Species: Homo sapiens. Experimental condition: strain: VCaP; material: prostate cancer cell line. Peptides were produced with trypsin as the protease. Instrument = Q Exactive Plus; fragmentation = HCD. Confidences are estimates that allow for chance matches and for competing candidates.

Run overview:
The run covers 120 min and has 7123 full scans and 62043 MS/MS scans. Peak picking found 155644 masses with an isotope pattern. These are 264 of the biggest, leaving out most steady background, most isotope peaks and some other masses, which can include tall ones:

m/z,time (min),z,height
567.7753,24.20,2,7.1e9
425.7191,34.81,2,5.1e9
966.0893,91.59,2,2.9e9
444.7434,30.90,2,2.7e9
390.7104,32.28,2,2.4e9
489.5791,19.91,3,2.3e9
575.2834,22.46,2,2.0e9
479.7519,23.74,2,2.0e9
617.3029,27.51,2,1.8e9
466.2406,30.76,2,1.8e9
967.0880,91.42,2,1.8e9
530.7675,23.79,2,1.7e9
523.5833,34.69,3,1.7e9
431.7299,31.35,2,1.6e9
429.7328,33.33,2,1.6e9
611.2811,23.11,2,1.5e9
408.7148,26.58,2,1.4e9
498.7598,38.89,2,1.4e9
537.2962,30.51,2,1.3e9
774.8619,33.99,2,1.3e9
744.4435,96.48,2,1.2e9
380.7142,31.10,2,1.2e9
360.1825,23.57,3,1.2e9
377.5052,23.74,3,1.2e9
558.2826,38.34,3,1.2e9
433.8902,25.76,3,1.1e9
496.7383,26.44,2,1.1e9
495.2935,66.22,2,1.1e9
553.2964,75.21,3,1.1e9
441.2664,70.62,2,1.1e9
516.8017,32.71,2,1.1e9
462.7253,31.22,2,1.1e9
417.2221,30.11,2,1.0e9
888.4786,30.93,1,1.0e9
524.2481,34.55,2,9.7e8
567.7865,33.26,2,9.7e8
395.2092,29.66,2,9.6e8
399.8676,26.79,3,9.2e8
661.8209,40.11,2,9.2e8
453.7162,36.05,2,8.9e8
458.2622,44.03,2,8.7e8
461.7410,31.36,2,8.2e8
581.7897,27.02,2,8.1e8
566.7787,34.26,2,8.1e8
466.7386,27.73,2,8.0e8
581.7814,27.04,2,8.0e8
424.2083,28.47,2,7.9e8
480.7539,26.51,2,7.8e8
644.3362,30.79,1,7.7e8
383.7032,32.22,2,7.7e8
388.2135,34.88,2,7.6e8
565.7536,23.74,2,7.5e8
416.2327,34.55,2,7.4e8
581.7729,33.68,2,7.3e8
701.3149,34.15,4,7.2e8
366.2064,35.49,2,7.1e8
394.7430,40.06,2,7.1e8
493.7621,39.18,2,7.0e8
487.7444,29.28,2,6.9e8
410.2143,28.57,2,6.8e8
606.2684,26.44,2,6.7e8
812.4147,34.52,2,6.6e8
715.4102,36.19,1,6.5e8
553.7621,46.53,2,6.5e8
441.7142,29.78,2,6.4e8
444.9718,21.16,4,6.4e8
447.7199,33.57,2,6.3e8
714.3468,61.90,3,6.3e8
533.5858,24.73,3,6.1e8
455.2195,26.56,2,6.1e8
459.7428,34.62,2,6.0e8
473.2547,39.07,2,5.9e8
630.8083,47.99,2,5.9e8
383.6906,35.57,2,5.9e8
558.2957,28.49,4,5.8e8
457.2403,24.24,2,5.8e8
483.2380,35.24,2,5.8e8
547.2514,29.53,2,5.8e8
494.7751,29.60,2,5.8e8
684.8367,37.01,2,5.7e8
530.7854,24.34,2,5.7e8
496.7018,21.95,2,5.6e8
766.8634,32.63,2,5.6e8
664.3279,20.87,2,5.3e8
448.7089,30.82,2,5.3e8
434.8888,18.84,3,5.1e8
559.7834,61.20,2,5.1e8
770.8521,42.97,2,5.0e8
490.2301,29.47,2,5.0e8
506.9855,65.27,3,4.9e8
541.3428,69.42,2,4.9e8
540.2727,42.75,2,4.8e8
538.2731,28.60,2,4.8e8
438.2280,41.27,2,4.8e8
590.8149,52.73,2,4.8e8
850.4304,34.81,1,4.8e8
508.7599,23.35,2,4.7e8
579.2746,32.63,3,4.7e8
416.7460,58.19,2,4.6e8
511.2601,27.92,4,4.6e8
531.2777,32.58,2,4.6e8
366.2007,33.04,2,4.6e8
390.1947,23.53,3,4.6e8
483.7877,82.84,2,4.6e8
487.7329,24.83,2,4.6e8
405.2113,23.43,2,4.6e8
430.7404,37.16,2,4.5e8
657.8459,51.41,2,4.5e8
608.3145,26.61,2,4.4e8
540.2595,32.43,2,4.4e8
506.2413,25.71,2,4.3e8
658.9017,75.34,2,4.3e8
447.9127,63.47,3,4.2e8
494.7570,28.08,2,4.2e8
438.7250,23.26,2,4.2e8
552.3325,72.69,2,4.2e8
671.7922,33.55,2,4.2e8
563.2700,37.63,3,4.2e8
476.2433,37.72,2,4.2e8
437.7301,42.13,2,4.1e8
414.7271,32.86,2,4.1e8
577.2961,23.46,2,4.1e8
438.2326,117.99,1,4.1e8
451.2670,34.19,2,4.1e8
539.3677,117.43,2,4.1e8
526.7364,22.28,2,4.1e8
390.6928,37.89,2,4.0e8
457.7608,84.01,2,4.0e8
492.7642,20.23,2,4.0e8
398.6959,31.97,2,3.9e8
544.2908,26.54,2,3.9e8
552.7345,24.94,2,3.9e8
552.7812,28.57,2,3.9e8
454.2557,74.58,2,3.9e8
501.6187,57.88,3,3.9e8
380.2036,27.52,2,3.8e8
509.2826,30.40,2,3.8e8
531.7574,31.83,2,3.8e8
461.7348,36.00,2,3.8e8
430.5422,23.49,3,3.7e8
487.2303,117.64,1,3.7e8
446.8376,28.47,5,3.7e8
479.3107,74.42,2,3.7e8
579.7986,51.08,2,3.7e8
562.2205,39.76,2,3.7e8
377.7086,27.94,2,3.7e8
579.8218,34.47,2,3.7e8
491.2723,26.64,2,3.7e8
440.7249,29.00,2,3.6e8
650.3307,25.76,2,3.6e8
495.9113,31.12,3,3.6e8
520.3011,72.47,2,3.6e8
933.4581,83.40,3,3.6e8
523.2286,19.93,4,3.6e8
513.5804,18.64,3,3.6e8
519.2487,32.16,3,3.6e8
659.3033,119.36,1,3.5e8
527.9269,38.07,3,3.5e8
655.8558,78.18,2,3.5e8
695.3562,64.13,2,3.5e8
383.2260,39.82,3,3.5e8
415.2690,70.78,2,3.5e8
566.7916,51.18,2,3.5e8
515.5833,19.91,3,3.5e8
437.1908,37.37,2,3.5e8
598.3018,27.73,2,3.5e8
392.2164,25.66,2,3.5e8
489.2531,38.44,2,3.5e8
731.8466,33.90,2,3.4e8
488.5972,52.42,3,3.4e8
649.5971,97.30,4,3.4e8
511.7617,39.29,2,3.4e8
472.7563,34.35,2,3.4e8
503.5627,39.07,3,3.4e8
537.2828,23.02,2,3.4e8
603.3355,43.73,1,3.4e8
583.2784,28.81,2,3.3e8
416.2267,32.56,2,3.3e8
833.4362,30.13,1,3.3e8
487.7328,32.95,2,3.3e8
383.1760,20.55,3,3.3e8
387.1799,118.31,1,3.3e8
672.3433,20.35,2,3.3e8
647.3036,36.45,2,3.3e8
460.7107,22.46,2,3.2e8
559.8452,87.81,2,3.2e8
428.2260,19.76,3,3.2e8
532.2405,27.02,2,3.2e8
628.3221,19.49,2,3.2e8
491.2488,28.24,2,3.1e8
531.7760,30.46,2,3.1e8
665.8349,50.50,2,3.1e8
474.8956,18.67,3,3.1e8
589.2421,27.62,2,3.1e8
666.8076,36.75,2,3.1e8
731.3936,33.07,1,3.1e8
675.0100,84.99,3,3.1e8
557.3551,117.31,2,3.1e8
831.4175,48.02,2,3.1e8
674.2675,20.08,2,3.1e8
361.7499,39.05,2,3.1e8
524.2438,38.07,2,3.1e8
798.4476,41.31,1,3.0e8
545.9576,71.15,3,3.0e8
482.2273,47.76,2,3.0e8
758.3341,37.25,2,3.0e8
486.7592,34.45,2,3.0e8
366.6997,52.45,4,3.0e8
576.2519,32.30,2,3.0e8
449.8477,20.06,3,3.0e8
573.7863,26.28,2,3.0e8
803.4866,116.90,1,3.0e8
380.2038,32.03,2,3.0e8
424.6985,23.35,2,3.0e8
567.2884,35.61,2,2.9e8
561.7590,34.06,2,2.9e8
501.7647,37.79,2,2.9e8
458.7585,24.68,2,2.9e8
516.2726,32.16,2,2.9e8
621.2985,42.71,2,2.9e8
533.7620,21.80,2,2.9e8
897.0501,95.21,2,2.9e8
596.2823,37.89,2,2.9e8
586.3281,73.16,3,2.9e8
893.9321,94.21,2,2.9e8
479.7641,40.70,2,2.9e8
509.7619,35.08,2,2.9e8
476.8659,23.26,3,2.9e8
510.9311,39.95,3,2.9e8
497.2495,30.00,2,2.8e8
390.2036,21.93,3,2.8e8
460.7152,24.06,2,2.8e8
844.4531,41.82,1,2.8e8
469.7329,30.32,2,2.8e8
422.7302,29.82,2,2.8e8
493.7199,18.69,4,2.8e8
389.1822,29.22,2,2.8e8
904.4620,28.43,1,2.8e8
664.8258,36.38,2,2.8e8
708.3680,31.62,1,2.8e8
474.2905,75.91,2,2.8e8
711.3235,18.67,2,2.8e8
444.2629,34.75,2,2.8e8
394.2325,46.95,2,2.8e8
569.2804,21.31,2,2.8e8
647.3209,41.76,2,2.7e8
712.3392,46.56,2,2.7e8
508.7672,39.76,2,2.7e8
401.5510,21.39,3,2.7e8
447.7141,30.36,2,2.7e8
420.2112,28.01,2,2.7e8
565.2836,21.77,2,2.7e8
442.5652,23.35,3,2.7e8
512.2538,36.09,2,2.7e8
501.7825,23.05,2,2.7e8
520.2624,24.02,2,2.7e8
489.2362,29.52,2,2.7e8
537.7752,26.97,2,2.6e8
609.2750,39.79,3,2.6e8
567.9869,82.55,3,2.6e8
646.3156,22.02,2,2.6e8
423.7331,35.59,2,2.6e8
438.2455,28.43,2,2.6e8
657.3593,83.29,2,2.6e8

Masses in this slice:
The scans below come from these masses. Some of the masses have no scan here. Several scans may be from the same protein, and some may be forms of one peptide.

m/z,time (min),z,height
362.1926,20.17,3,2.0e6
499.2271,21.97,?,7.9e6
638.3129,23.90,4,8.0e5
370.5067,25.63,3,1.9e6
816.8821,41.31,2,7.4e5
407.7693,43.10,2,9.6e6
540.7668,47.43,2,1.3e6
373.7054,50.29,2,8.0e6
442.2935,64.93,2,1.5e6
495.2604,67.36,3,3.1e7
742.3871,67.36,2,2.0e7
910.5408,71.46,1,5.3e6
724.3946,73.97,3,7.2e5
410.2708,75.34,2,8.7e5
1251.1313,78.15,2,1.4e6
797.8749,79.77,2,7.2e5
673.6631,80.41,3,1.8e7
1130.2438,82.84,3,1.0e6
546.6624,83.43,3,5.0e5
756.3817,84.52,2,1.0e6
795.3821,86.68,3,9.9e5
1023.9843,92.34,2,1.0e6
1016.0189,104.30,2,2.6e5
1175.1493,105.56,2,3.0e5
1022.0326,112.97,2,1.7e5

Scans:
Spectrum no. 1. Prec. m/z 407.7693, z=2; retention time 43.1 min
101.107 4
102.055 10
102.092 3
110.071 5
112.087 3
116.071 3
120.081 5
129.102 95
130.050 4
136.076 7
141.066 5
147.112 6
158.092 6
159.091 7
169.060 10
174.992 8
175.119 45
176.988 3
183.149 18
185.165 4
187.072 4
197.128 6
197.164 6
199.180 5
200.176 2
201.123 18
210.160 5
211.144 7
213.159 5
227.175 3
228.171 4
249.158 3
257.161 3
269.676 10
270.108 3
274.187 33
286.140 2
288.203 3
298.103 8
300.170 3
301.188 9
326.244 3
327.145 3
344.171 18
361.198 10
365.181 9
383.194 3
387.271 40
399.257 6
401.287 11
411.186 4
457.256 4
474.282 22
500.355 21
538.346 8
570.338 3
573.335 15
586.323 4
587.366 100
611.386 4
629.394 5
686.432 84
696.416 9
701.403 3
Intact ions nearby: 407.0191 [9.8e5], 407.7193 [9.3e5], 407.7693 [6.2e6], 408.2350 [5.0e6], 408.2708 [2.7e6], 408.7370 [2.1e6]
Proposed sequence: KLVRNGK
ID confidence: moderate, 75%
Other possibilities: something else (very low, 25%)
Ions assigned: a(1) at 101.107, Imm-R-17 at 112.087, y(1)-18 at 129.102, y(1) at 147.112, precursor-17(2+) at 399.257, y(4)-17 at 457.256, y(4) at 474.282, y(5) at 573.335, y(6) at 686.432

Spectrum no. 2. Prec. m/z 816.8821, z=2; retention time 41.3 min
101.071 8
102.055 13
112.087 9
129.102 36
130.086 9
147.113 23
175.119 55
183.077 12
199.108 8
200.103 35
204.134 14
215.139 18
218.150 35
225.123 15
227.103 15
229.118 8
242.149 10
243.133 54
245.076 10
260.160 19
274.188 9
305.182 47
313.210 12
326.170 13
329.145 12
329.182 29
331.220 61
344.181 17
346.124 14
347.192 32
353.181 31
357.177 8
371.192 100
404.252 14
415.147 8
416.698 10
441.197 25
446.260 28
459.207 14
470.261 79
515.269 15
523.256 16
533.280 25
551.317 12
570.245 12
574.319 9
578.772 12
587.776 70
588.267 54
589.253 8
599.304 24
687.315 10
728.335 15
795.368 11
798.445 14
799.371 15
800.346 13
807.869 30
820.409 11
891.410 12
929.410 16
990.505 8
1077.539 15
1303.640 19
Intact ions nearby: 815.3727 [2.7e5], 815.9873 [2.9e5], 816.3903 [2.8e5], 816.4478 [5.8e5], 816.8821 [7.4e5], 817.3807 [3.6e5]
Proposed sequence: (fo)-TLTDEVNSPDSDRR
ID confidence: high, 90%
Ions assigned: a(1) at 102.055, Imm-R-17 at 112.087, y(1) at 175.119, a(2) at 215.139, b(2)-18 at 225.123, b(2) at 243.133, y(2)-18 at 313.210, b(3)-18 at 326.170, y(2) at 331.220, b(3) at 344.181, TDE internal at 346.124, PDSD internal at 415.147, y(7)(2+) at 416.698, b(4)-18 at 441.197, b(4) at 459.207, y(4)-18 at 515.269, y(9)(2+) at 523.256, y(4) at 533.280, b(5)-18 at 570.245, y(10)-18(2+) at 578.772, y(10)(2+) at 587.776, b(6) at 687.315, y(6)-17 at 728.335, precursor-18(2+) at 807.869, y(8)-17 at 929.410

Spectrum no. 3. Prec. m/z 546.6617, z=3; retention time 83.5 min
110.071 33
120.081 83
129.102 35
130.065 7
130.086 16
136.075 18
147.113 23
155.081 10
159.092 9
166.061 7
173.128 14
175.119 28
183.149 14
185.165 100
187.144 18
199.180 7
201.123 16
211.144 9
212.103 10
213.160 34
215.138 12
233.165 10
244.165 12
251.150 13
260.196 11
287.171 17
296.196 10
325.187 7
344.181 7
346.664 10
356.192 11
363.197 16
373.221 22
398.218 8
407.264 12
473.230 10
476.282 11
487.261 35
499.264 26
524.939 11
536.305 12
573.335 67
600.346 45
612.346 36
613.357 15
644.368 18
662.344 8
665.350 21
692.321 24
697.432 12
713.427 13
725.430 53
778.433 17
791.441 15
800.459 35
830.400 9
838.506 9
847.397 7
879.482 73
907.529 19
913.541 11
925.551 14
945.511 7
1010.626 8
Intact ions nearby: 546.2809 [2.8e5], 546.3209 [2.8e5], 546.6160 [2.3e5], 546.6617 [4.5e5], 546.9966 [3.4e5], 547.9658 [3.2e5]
Proposed sequence: RVNELLLSILNPTR
ID confidence: very high, 99%
Ions assigned: b(2)-17(2+) at 120.081, y(1) at 175.119, LNP internal at 325.187, y(3)-17 at 356.192, y(3) at 373.221, y(4) at 487.261, b(4) at 499.264, y(5) at 600.346, b(5) at 612.346, a(6) at 697.432, y(6) at 713.427, b(6) at 725.430, y(7) at 800.459, b(7) at 838.506, b(8)-18 at 907.529, y(8) at 913.541, b(8) at 925.551

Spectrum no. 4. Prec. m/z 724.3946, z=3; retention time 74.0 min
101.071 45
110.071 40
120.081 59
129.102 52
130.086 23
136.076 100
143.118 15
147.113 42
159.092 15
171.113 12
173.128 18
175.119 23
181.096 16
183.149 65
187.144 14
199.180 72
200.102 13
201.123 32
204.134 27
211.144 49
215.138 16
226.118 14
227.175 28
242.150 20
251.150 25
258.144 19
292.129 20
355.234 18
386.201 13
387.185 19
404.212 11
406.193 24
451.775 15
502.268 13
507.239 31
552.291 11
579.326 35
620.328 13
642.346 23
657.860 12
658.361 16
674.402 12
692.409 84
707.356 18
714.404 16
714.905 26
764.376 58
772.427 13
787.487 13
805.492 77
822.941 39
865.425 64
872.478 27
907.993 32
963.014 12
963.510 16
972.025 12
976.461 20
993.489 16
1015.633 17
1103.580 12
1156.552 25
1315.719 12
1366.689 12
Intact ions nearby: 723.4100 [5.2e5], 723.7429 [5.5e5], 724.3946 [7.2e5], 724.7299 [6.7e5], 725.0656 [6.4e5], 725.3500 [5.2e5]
Proposed sequence: LHSLQLLPIYQTGSLTSDGK
ID confidence: very high, 99%
Ions assigned: Imm-Q at 101.071, Imm-H at 110.071, y(1)-18 at 129.102, y(1)-17 at 130.086, Imm-Y at 136.076, y(1) at 147.113, SL-28 internal at 173.128, LP-28 internal at 183.149, LT-28 internal at 187.144, LL-28 internal at 199.180, SL internal at 201.123, y(2) at 204.134, LP internal at 211.144, LT internal at 215.138, LL internal at 227.175, LQ internal at 242.150, b(2) at 251.150, GSL internal at 258.144, YQ internal at 292.129, LQL internal at 355.234, y(4) at 406.193, b(8)(2+) at 451.775, PIYQ internal at 502.268, y(5) at 507.239, b(5) at 579.326, y(6) at 620.328, b(6)-18 at 674.402, b(6) at 692.409, y(7) at 707.356, y(8) at 764.376, b(7)-18 at 787.487, b(7) at 805.492, y(9) at 865.425, y(10)-17 at 976.461, y(10) at 993.489, b(9) at 1015.633, y(11) at 1156.552, y(13) at 1366.689

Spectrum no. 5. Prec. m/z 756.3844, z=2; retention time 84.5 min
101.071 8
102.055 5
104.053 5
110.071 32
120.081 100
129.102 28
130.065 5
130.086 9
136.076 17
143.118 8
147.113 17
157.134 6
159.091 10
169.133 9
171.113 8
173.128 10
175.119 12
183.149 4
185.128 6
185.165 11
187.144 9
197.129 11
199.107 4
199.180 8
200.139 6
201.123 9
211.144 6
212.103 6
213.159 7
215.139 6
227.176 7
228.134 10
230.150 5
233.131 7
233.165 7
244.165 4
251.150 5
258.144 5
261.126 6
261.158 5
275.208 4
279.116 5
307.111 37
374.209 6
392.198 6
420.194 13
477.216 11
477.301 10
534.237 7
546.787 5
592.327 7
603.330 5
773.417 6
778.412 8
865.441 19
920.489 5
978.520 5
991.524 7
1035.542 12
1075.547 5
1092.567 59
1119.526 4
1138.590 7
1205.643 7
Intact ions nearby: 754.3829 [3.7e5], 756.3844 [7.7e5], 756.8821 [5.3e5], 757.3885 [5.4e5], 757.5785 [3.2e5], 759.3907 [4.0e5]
Proposed sequence: (fo)-MFIGGLSWDTTKK
ID confidence: high, 85%
Other possibilities: something else (very low, 15%)
Ions assigned: Imm-M at 104.053, Imm-F at 120.081, y(1)-18 at 129.102, y(1)-17 at 130.086, IG-28 internal at 143.118, y(1) at 147.113, Imm-W at 159.091, IG internal at 171.113, LS-28 internal at 173.128, LS internal at 201.123, IGG internal at 228.134, TK internal at 230.150, FI-28 internal at 233.165, GLS internal at 258.144, FI internal at 261.158, y(2) at 275.208, a(2) at 279.116, b(2) at 307.111, a(3) at 392.198, b(3) at 420.194, b(4) at 477.216, y(4) at 477.301, b(5) at 534.237, y(10)(2+) at 546.787, y(5) at 592.327, y(11)(2+) at 603.330, y(6) at 778.412, y(7) at 865.441, y(8) at 978.520, y(9) at 1035.542, y(10)-17 at 1075.547, y(10) at 1092.567, y(11) at 1205.643

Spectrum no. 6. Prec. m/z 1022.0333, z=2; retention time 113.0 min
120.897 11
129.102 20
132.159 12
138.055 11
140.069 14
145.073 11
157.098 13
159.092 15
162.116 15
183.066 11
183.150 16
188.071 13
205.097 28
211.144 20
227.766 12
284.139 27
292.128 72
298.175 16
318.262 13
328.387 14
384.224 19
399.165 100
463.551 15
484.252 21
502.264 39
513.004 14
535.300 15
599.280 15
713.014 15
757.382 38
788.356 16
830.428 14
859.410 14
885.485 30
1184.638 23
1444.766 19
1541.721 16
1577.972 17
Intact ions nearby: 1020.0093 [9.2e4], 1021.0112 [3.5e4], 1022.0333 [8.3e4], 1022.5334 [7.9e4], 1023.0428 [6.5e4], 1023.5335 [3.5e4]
Proposed sequence: ISPWDLFEGLKPSAPLSW
ID confidence: very high, 98%
Ions assigned: Imm-W at 159.092, y(1) at 205.097, y(2) at 292.128, b(3) at 298.175, KPSA internal at 384.224, PWD internal at 399.165, b(4) at 484.252, y(4) at 502.264, b(5) at 599.280, y(7) at 757.382, PWDLFE internal at 788.356, y(8) at 885.485, y(11) at 1184.638, y(13) at 1444.766

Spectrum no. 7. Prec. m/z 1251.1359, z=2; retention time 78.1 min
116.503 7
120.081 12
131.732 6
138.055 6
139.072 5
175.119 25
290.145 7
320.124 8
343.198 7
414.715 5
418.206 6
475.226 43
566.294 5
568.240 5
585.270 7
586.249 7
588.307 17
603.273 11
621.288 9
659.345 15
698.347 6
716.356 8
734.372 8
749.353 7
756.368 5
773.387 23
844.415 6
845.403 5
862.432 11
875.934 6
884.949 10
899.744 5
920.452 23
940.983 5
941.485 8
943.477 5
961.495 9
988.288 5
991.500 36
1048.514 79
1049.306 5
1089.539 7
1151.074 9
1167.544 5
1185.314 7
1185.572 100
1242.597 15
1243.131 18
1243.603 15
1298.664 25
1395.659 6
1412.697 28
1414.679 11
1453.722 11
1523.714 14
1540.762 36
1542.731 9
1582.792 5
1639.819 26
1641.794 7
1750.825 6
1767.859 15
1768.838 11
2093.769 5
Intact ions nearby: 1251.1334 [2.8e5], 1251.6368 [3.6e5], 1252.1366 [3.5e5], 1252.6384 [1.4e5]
Proposed sequence: LSFGDTLQVQNIHGAFNALGGADR
ID confidence: very high, 99%
Ions assigned: Imm-F at 120.081, y(1) at 175.119, y(2) at 290.145, FGD internal at 320.124, TLQ internal at 343.198, y(4) at 418.206, y(5) at 475.226, y(6) at 588.307, b(6)-18 at 603.273, b(6) at 621.288, y(7) at 659.345, y(14)-17(2+) at 698.347, b(7)-18 at 716.356, b(7) at 734.372, y(8)-17 at 756.368, y(8) at 773.387, b(8)-18 at 844.415, b(8)-17 at 845.403, b(8) at 862.432, y(17)-17(2+) at 875.934, y(9) at 920.452, y(18)(2+) at 940.983, y(18)(2+)+i at 941.485, b(9)-18 at 943.477, b(9) at 961.495, y(10) at 991.500, y(11) at 1048.514, b(10) at 1089.539, y(22)(2+) at 1151.074, y(12)-18 at 1167.544, y(12) at 1185.572, precursor-17(2+) at 1242.597, y(13) at 1298.664, y(14)-17 at 1395.659, y(14) at 1412.697, b(13) at 1453.722, y(15)-17 at 1523.714, y(15) at 1540.762, y(16) at 1639.819, y(17) at 1767.859

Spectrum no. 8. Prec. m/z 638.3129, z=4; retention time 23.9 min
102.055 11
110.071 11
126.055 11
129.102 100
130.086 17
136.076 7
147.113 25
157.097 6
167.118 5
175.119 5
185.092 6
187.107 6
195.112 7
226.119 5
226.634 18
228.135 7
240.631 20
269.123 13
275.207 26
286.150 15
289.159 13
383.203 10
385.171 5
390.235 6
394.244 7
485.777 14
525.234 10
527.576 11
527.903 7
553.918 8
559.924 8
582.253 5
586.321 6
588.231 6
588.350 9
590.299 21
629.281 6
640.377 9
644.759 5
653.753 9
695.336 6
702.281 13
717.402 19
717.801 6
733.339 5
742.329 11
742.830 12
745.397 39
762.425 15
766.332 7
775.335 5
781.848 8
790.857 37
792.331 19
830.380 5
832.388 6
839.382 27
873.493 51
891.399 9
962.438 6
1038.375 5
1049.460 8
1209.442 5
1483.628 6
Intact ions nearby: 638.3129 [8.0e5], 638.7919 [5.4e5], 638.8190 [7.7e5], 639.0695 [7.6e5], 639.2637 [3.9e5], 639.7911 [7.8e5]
Proposed sequence: ERPPPPAKPPPDEEEEDHIDKK
ID confidence: high, 90%
Ions assigned: a(1) at 102.055, Imm-H at 110.071, y(1)-18 at 129.102, y(1)-17 at 130.086, y(1) at 147.113, PP-28 internal at 167.118, y(3)-17(2+) at 187.107, PP internal at 195.112, b(4)(2+) at 240.631, b(2)-17 at 269.123, y(2) at 275.207, b(2) at 286.150, b(5)(2+) at 289.159, b(3) at 383.203, y(3) at 390.235, PPAK internal at 394.244, b(9)(2+) at 485.777, y(13)(3+) at 527.576, y(14)(3+) at 559.924, PPPPAK internal at 588.350, y(5) at 640.377, a(7) at 717.402, y(12)(2+) at 742.329, y(12)(2+)+i at 742.830, b(7) at 745.397, y(13)-18(2+) at 781.848, y(13)(2+) at 790.857, y(14)-18(2+) at 830.380, y(14)(2+) at 839.382, b(8) at 873.493
Probable second peptide in the scan: SPEAVGSEC(cam)PSR (2+, m/z 638.29): y(1) at 175.119, b(2) at 185.092, b(4) at 385.171, y(7) at 792.331, y(8) at 891.399, y(9) at 962.438

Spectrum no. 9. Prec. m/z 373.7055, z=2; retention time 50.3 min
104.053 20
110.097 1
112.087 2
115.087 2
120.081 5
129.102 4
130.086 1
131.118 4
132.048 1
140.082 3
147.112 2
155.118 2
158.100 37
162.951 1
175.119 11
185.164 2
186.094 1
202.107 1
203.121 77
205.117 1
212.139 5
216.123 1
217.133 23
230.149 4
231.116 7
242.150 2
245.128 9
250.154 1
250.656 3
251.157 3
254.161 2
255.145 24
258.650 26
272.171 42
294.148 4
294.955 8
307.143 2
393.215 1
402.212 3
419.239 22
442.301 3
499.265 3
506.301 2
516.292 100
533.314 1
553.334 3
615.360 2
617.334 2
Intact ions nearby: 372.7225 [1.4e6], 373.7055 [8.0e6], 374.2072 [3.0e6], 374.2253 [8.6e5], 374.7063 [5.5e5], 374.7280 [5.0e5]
Proposed sequence: MVRAGGR
ID confidence: very low, 35%
Other possibilities: something else (moderate, 65%)
Ions assigned: Imm-M at 104.053, Imm-R-17 at 112.087, y(1) at 175.119, a(2) at 203.121, b(2) at 231.116, y(5)(2+) at 258.650, y(5)-17 at 499.265, y(5) at 516.292, y(6) at 615.360

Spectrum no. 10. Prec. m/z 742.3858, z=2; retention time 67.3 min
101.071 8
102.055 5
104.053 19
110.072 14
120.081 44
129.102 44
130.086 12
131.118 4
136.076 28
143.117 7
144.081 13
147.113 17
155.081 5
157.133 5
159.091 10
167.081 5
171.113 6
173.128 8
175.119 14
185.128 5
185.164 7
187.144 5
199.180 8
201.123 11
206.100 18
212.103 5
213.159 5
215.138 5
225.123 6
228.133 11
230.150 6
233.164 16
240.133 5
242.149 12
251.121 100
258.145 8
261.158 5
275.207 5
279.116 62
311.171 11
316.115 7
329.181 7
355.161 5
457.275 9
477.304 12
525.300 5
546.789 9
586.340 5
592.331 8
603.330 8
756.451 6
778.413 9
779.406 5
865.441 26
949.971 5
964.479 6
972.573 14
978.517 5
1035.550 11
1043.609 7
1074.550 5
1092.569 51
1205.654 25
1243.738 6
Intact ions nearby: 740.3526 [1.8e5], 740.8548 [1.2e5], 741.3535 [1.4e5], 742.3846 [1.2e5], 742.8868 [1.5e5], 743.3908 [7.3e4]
Against scan 5, this peptide measures about 28.00 Da lighter. Shared peaks include scan 5's y(6), y(7), y(8), y(9), y(10), y(10)(2+), y(11) and y(11)(2+). Shifted by that mass: scan 5's b(2) to 279.116.
Proposed sequence: MFIGGLSWDTTKK
ID confidence: very high, 99%
Ions assigned: Imm-M at 104.053, Imm-F at 120.081, y(1)-18 at 129.102, y(1)-17 at 130.086, IG-28 internal at 143.117, y(1) at 147.113, Imm-W at 159.091, IG internal at 171.113, LS-28 internal at 173.128, LS internal at 201.123, IGG internal at 228.133, TK internal at 230.150, FI-28 internal at 233.164, GLS-18 internal at 240.133, a(2) at 251.121, GLS internal at 258.145, FI internal at 261.158, y(2) at 275.207, b(2) at 279.116, y(4) at 477.304, y(10)(2+) at 546.789, y(5) at 592.331, y(11)(2+) at 603.330, y(6) at 778.413, y(7) at 865.441, y(8) at 978.517, y(9) at 1035.550, y(10)-18 at 1074.550, y(10) at 1092.569, y(11) at 1205.654

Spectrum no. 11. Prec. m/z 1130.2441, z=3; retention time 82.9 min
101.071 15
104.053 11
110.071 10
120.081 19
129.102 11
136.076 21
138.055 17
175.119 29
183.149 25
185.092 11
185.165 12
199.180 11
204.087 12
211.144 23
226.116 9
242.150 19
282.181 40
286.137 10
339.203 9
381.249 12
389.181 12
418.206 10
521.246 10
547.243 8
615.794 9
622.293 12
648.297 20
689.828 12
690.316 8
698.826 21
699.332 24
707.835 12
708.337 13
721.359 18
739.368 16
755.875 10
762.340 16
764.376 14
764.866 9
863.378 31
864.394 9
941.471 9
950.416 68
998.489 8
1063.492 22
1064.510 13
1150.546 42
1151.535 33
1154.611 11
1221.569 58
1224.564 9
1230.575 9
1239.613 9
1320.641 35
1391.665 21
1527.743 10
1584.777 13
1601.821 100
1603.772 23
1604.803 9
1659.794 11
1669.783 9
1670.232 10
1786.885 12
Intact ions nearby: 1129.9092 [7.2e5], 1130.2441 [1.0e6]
Proposed sequence: GSGHSLTVTTGMTTTLLQPIAVASLSTNTEQDR via the M+1 peak
ID confidence: very high, 99%
Ions assigned: Imm-Q at 101.071, Imm-M at 104.053, Imm-H at 110.071, y(1) at 175.119, PI-28 internal at 183.149, PI internal at 211.144, QP internal at 226.116, LQ internal at 242.150, PIA internal at 282.181, LQP internal at 339.203, PIAV internal at 381.249, y(3) at 418.206, b(6)-18 at 521.246, y(4) at 547.243, b(13)(2+) at 615.794, b(7)-18 at 622.293, y(5) at 648.297, b(15)-18(2+) at 707.835, b(15)-18(2+)+i at 708.337, b(8)-18 at 721.359, b(8) at 739.368, y(6) at 762.340, b(16)-18(2+) at 764.376, y(7) at 863.378, b(10) at 941.471, y(8) at 950.416, b(11) at 998.489, y(9) at 1063.492, y(10) at 1150.546, b(24)-17(2+) at 1154.611, y(11) at 1221.569, b(13) at 1230.575, y(12) at 1320.641, y(13) at 1391.665, b(16)-18 at 1527.743, y(15)-17 at 1584.777, y(15) at 1601.821, b(18) at 1786.885

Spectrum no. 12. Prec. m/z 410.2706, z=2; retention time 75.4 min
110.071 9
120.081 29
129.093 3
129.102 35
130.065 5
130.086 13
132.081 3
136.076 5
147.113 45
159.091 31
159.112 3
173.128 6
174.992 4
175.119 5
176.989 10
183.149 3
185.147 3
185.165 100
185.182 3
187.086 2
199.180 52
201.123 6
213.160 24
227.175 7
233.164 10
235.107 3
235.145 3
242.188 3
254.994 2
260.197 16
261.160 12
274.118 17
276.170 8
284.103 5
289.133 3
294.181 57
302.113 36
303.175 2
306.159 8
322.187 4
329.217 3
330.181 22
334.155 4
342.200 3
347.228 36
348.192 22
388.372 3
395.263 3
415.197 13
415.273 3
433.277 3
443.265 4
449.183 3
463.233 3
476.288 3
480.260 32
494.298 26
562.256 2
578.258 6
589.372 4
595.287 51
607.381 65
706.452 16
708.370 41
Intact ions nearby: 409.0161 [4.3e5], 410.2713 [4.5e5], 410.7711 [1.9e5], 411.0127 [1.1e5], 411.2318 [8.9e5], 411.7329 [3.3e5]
Proposed sequence: LVLFSLK
ID confidence: very high, 99%
Ions assigned: Imm-F at 120.081, y(1)-18 at 129.102, y(1)-17 at 130.086, y(1) at 147.113, a(2) at 185.165, b(2) at 213.160, y(2)-18 at 242.188, y(2) at 260.197, y(3)-18 at 329.217, LFS-18 internal at 330.181, y(3) at 347.228, LFS internal at 348.192, y(4)-18 at 476.288, y(4) at 494.298, y(5)-18 at 589.372, y(5) at 607.381, y(6) at 706.452

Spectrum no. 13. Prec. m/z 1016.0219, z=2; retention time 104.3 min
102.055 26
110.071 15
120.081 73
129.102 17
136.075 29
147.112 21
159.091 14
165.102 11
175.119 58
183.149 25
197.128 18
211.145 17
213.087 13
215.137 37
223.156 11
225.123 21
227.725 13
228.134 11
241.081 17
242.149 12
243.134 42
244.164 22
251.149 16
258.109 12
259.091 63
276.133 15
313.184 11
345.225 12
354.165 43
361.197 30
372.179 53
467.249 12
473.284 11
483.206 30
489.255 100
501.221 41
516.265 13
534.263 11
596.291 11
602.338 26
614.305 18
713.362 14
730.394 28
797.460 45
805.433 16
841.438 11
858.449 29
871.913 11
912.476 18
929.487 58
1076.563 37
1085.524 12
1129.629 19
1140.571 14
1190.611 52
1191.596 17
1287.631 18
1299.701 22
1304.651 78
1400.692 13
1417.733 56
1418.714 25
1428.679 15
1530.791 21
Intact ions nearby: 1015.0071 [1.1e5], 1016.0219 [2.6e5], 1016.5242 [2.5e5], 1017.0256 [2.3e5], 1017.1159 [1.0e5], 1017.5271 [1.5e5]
Proposed sequence: EIEELLNNFAQQIGAWR
ID confidence: very high, 99%
Ions assigned: a(1) at 102.055, Imm-F at 120.081, Imm-W at 159.091, y(1) at 175.119, a(2) at 215.137, b(2)-18 at 225.123, LN internal at 228.134, EE-18 internal at 241.081, QI internal at 242.149, b(2) at 243.134, EE internal at 259.091, b(3)-18 at 354.165, y(2) at 361.197, b(3) at 372.179, b(4)-18 at 483.206, y(4) at 489.255, b(4) at 501.221, b(5)-18 at 596.291, y(5) at 602.338, b(5) at 614.305, y(6)-17 at 713.362, y(6) at 730.394, b(7) at 841.438, y(7) at 858.449, y(8)-17 at 912.476, y(8) at 929.487, y(9) at 1076.563, b(9)-17 at 1085.524, y(10) at 1190.611, y(11)-17 at 1287.631, y(11) at 1304.651, y(12)-17 at 1400.692, y(12) at 1417.733, y(13) at 1530.791

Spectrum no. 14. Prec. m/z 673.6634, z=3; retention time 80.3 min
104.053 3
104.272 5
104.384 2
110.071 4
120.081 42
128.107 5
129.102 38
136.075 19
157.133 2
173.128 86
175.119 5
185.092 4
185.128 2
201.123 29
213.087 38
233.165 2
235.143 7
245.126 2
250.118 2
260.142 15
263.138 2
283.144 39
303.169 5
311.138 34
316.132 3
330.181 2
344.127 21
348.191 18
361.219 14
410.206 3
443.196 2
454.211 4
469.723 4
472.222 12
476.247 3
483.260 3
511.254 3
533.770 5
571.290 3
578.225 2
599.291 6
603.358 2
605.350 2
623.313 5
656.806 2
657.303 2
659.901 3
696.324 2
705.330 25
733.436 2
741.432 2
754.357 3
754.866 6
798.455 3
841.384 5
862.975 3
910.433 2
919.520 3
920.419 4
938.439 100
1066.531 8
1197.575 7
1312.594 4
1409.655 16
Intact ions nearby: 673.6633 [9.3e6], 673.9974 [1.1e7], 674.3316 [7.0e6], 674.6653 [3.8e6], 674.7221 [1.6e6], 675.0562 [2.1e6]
Proposed sequence: SIFYVPDMKPSMFDVSR
ID confidence: very high, 99%
Ions assigned: Imm-M at 104.053, Imm-F at 120.081, Imm-Y at 136.075, a(2) at 173.128, y(1) at 175.119, PS internal at 185.092, b(2) at 201.123, PD internal at 213.087, YV-28 internal at 235.143, y(2)-17 at 245.126, MK internal at 260.142, YV internal at 263.138, FY-28 internal at 283.144, FY internal at 311.138, PSM internal at 316.132, b(3)-18 at 330.181, PDM internal at 344.127, b(3) at 348.191, y(3) at 361.219, FYV internal at 410.206, VPDM internal at 443.196, y(8)(2+) at 469.723, PDMK internal at 472.222, y(4) at 476.247, a(4) at 483.260, b(4) at 511.254, y(9)(2+) at 533.770, PSMFD internal at 578.225, y(10)(2+) at 599.291, y(5) at 623.313, y(11)(2+) at 656.806, y(11)(2+)+i at 657.303, y(12)-18(2+) at 696.324, y(12)(2+) at 705.330, y(6) at 754.357, y(13)(2+) at 754.866, y(7) at 841.384, y(8) at 938.439, y(9) at 1066.531, y(10) at 1197.575, y(11) at 1312.594, y(12) at 1409.655

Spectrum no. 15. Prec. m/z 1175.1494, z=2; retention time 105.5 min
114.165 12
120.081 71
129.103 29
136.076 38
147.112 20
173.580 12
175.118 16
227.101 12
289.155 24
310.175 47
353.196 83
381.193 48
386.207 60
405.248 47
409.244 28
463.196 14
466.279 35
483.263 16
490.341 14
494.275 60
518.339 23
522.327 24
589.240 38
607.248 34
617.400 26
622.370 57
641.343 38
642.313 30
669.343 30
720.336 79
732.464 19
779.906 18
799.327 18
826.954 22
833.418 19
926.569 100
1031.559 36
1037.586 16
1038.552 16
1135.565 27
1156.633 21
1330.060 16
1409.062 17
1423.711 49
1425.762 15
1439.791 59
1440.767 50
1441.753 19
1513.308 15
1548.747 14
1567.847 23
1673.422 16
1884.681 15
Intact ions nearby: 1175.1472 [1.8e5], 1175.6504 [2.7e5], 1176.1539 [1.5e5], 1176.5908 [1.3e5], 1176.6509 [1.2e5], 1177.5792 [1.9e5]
Proposed sequence: (fo)-LFPPWIKPADTEPPPLLVYK
ID confidence: high, 90%
Ions assigned: Imm-F at 120.081, y(1)-18 at 129.103, Imm-Y at 136.076, y(1) at 147.112, b(2) at 289.155, y(2) at 310.175, PPW internal at 381.193, b(3) at 386.207, PPPL internal at 405.248, y(3) at 409.244, b(4) at 483.263, PPWI internal at 494.275, y(4) at 522.327, PPPLLV internal at 617.400, PPWIK internal at 622.370, a(5) at 641.343, b(5) at 669.343, y(6) at 732.464, y(8) at 926.569, b(12) at 1423.711

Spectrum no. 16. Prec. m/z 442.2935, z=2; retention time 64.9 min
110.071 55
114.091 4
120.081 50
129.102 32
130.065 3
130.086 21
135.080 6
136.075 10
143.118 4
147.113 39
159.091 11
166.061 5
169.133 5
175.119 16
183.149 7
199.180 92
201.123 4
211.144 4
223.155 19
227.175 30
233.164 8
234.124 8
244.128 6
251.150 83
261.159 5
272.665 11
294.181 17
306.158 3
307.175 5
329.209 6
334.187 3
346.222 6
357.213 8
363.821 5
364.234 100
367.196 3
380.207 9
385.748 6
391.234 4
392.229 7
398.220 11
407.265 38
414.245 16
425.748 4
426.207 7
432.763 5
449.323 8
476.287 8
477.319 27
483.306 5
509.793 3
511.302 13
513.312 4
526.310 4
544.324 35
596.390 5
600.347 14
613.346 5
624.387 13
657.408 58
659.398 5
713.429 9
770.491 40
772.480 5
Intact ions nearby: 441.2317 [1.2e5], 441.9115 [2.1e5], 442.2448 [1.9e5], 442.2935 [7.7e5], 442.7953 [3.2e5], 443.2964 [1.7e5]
Proposed sequence: ILLHLFK
ID confidence: very high, 99%
Ions assigned: Imm-H at 110.071, Imm-F at 120.081, y(1)-18 at 129.102, y(1)-17 at 130.086, y(1) at 147.113, a(2) at 199.180, LH-28 internal at 223.155, b(2) at 227.175, LF-28 internal at 233.164, LH internal at 251.150, LF internal at 261.159, y(4)(2+) at 272.665, y(2) at 294.181, y(5)(2+) at 329.209, LLH internal at 364.234, y(6)(2+) at 385.748, HLF internal at 398.220, y(3) at 407.265, a(4) at 449.323, b(4) at 477.319, LHLF internal at 511.302, y(4)-18 at 526.310, y(4) at 544.324, y(5) at 657.408, y(6) at 770.491

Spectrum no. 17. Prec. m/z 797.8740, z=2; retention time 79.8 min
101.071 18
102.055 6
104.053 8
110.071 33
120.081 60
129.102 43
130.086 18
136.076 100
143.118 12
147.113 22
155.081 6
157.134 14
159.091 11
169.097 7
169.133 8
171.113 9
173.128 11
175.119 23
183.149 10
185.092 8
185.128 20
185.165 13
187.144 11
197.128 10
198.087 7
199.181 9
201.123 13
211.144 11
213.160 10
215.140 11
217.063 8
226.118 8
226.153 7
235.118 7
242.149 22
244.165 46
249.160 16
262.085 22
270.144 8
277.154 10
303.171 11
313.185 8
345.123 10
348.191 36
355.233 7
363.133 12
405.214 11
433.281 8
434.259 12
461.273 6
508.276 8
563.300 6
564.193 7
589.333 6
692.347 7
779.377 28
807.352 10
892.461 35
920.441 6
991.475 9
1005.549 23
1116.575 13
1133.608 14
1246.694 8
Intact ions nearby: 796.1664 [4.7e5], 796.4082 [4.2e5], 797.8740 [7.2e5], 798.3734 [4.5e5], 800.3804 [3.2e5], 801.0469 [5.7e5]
Proposed sequence: M(ox)NTLQAIWMMDPK
ID confidence: very high, 99%
Ions assigned: Imm-Q at 101.071, Imm-M at 104.053, y(1)-18 at 129.102, y(1)-17 at 130.086, y(1) at 147.113, Imm-W at 159.091, b(2)-64 at 198.087, y(2)-18 at 226.153, y(2) at 244.165, b(2) at 262.085, b(3)-18 at 345.123, b(3) at 363.133, y(6) at 807.352, y(7) at 920.441, y(8) at 991.475
Probable second peptide in the scan: LAYLQILSEETSVK (2+, m/z 797.44): b(2) at 185.128, b(3) at 348.191, y(4) at 434.259, b(4) at 461.273, y(5) at 563.300, b(5) at 589.333, y(6) at 692.347, y(7) at 779.377, y(8) at 892.461, y(9) at 1005.549, y(10) at 1133.608, y(11) at 1246.694

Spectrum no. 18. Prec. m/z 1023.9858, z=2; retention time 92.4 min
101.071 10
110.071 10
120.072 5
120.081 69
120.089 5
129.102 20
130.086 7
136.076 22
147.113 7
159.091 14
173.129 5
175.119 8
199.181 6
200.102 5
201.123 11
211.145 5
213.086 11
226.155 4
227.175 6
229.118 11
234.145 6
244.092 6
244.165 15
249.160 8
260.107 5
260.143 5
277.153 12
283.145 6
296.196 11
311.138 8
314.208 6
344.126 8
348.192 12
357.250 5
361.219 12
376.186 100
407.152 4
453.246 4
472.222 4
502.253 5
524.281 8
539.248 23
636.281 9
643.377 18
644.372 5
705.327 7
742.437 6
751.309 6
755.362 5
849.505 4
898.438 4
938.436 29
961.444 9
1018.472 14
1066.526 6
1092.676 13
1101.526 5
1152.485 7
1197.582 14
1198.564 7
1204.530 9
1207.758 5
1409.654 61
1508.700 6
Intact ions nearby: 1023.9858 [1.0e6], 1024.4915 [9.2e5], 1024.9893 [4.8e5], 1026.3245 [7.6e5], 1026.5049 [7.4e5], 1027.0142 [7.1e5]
Against scan 14, this peptide measures about 27.99 Da heavier. The peaks in common include scan 14's y(1), y(3), y(8), y(9), y(10), y(12) and y(12)(2+). Moved by the same mass: scan 14's b(2) to 229.118, b(3) to 376.186, b(4) to 539.248.
Proposed sequence: (fo)-SIFYVPDMKPSMFDVSR
ID confidence: moderate, 75%
Other possibilities: something else (very low, 25%)
Ions assigned: Imm-F at 120.081, Imm-Y at 136.076, y(1) at 175.119, a(2) at 201.123, PD internal at 213.086, KP internal at 226.155, b(2) at 229.118, MK internal at 260.143, FY-28 internal at 283.145, FY internal at 311.138, PDM internal at 344.126, a(3) at 348.192, y(3) at 361.219, b(3) at 376.186, PDMK internal at 472.222, b(4) at 539.248, y(12)(2+) at 705.327, y(8) at 938.436, y(9) at 1066.526, y(10) at 1197.582, y(12) at 1409.654

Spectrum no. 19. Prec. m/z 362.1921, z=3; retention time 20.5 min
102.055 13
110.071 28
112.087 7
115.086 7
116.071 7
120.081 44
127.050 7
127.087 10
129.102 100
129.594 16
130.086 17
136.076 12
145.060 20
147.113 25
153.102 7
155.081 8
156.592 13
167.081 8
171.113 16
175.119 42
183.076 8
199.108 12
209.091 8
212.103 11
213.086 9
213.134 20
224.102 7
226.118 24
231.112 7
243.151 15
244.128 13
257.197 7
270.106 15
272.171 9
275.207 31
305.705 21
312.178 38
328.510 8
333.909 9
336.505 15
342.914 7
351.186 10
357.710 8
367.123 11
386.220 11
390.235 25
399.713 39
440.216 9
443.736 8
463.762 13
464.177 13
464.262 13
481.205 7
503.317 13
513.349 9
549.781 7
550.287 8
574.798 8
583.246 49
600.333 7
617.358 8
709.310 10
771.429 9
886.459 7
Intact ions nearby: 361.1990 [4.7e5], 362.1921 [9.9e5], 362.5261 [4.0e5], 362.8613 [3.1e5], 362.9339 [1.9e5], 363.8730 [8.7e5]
Proposed sequence: TPN(deam)GPNIDKK
ID confidence: very high, 99%
Ions assigned: y(1)-18 at 129.102, y(2)-17(2+) at 129.594, y(1)-17 at 130.086, y(1) at 147.113, a(2) at 171.113, b(2) at 199.108, y(2)-18 at 257.197, PN(deam)G internal at 270.106, y(2) at 275.207, y(9)(3+) at 328.510, y(6)(2+) at 357.710, y(7)(2+) at 386.220, y(3) at 390.235, PNID internal at 440.216, y(8)(2+) at 443.736, PN(deam)GPN internal at 481.205, y(4) at 503.317, y(5)-17 at 600.333, y(5) at 617.358, y(7) at 771.429, y(8) at 886.459

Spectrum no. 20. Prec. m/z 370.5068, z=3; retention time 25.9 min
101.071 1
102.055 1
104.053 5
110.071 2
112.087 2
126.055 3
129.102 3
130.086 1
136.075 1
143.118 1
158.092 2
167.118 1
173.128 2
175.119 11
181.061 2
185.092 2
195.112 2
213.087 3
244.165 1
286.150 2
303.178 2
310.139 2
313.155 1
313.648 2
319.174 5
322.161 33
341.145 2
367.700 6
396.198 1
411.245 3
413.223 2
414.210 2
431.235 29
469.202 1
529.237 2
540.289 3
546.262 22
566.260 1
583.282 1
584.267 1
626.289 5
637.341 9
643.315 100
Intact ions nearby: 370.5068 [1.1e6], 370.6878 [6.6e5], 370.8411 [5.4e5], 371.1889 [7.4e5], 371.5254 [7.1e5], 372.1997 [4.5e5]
Proposed sequence: EDMPPEHVR
ID confidence: very high, 99%
Ions assigned: a(1) at 102.055, Imm-M at 104.053, Imm-H at 110.071, Imm-R-17 at 112.087, y(1)-17 at 158.092, y(1) at 175.119, y(5)(2+) at 319.174, y(6)(2+) at 367.700, y(3) at 411.245, y(4) at 540.289, y(5) at 637.341

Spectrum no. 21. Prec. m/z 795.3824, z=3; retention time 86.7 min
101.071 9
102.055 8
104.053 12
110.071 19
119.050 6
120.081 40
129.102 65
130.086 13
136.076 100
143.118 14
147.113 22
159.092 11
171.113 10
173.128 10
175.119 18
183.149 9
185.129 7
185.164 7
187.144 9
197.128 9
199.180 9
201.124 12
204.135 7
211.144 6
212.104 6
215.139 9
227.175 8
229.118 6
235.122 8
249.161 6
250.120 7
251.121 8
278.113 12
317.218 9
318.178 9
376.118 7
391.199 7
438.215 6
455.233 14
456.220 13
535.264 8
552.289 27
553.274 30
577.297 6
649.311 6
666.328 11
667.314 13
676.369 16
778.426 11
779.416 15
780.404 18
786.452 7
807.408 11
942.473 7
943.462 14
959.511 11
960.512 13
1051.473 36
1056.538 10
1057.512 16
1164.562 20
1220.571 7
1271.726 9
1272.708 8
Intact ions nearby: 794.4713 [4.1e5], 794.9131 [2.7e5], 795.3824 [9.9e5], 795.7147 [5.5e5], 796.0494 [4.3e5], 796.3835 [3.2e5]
Proposed sequence: KVFSDVMEDLYNYINPHN(deam)GK
ID confidence: low, 45%
Other possibilities: KVFSDVMEDLYNYIN(deam)PHNGK (very low, 30%); KVFSDVMEDLYN(deam)YINPHNGK (very low, 15%)
The doubt is over which residue is modified.
Ions assigned for the first candidate: Imm-E at 102.055, Imm-M at 104.053, Imm-H at 110.071, Imm-F at 120.081, y(1)-18 at 129.102, y(1)-17 at 130.086, Imm-Y at 136.076, y(1) at 147.113, DL-28 internal at 201.124, y(2) at 204.135, b(2)-17 at 211.144, NP internal at 212.104, DL internal at 229.118, PH internal at 235.122, YN-28 internal at 250.120, YN internal at 278.113, MED internal at 376.118, LYN internal at 391.199, y(4) at 456.220, y(5) at 553.274, b(5) at 577.297, y(6) at 667.314, b(6) at 676.369, a(7) at 779.416, y(7) at 780.404, b(7) at 807.408, y(8) at 943.462, b(9) at 1051.473, y(9) at 1057.512, b(10) at 1164.562, y(10) at 1220.571

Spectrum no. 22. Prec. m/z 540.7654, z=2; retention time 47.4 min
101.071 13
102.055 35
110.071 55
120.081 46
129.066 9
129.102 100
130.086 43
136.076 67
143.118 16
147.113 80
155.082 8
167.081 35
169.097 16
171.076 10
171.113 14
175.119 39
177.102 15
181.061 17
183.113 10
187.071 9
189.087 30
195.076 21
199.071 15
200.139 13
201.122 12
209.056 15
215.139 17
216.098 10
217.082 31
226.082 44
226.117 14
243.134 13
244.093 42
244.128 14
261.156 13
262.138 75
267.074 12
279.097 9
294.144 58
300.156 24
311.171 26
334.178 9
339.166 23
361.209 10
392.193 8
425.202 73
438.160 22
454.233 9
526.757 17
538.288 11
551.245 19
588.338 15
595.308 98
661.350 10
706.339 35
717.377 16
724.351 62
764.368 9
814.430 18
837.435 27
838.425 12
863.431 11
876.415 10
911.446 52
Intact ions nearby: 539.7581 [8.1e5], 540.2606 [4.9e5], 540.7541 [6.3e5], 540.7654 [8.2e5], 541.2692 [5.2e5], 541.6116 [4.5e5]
Proposed sequence: ENLEGLYDK
ID confidence: very high, 99%
Ions assigned: a(1) at 102.055, y(1)-18 at 129.102, y(1)-17 at 130.086, Imm-Y at 136.076, GL-28 internal at 143.118, y(1) at 147.113, GL internal at 171.113, EG internal at 187.071, LE-28 internal at 215.139, a(2) at 216.098, b(2)-18 at 226.082, LE internal at 243.134, b(2) at 244.093, y(2)-18 at 244.128, y(2) at 262.138, YD internal at 279.097, LEG internal at 300.156, GLY internal at 334.178, b(3)-18 at 339.166, y(3) at 425.202, y(4) at 538.288, y(5) at 595.308, y(6)-18 at 706.339, y(6) at 724.351, y(7) at 837.435

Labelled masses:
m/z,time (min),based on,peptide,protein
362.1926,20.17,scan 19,TPN(deam)GPNIDKK,HSPH1
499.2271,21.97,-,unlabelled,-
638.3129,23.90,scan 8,ERPPPPAKPPPDEEEEDHIDKK,ANKS1A
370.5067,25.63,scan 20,EDMPPEHVR,PRPF8
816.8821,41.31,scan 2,(fo)-TLTDEVNSPDSDRR,SMARCC2
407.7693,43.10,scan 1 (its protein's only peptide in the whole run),KLVRNGK (uncertain),"SPINK5, if the peptide is right (rests on one peptide)"
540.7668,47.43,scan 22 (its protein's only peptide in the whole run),ENLEGLYDK,RMND1 (rests on one peptide)
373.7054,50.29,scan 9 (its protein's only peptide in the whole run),MVRAGGR (only a guess),"BRINP2, if the peptide is right (rests on one peptide)"
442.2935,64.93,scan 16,ILLHLFK,MED12
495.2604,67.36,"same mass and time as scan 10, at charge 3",MFIGGLSWDTTKK,HNRNPD
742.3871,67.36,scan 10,MFIGGLSWDTTKK,HNRNPD
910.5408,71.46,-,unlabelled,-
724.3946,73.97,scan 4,LHSLQLLPIYQTGSLTSDGK,HPS3
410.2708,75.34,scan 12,LVLFSLK,HPS3
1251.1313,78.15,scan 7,LSFGDTLQVQNIHGAFNALGGADR,ERGIC1
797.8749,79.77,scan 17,M(ox)NTLQAIWMMDPK,TRAP1
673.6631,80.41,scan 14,SIFYVPDMKPSMFDVSR,TRAP1
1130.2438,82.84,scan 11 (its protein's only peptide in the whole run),GSGHSLTVTTGMTTTLLQPIAVASLSTNTEQDR via the M+1 peak,FAM117B (rests on one peptide)
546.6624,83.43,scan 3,RVNELLLSILNPTR,ZER1
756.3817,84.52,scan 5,(fo)-MFIGGLSWDTTKK,HNRNPD
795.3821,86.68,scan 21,KVFSDVMEDLYNYINPHN(deam)GK (site uncertain),RRM1
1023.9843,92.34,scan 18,(fo)-SIFYVPDMKPSMFDVSR (uncertain),"TRAP1, if the peptide is right"
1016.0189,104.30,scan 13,EIEELLNNFAQQIGAWR,XPO6
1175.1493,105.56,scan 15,(fo)-LFPPWIKPADTEPPPLLVYK,PRPF8
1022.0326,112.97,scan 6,ISPWDLFEGLKPSAPLSW,MED12

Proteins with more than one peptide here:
- Scans 4 and 12: 2 peptides of BLOC-2 complex member HPS3 (HPS3, Q969F9). These scans cover residues 156-162 and 312-331 of its 1004 residues.
- Scans 6 and 16: 2 peptides of Mediator of RNA polymerase II transcription subunit 12 (MED12, Q93074). These scans cover residues 1175-1181 and 1685-1702 of its 2177 residues.
- Scans 14 and 17: 2 peptides of Heat shock protein 75 kDa, mitochondrial (TRAP1, Q12931). These scans cover residues 292-304 and 341-357 of its 704 residues. Scan 18 may belong here too.
- Scans 15 and 20: 2 peptides of Pre-mRNA-processing-splicing factor 8 (PRPF8, Q6P2Q9). These scans cover residues 59-67 and 935-954 of its 2335 residues.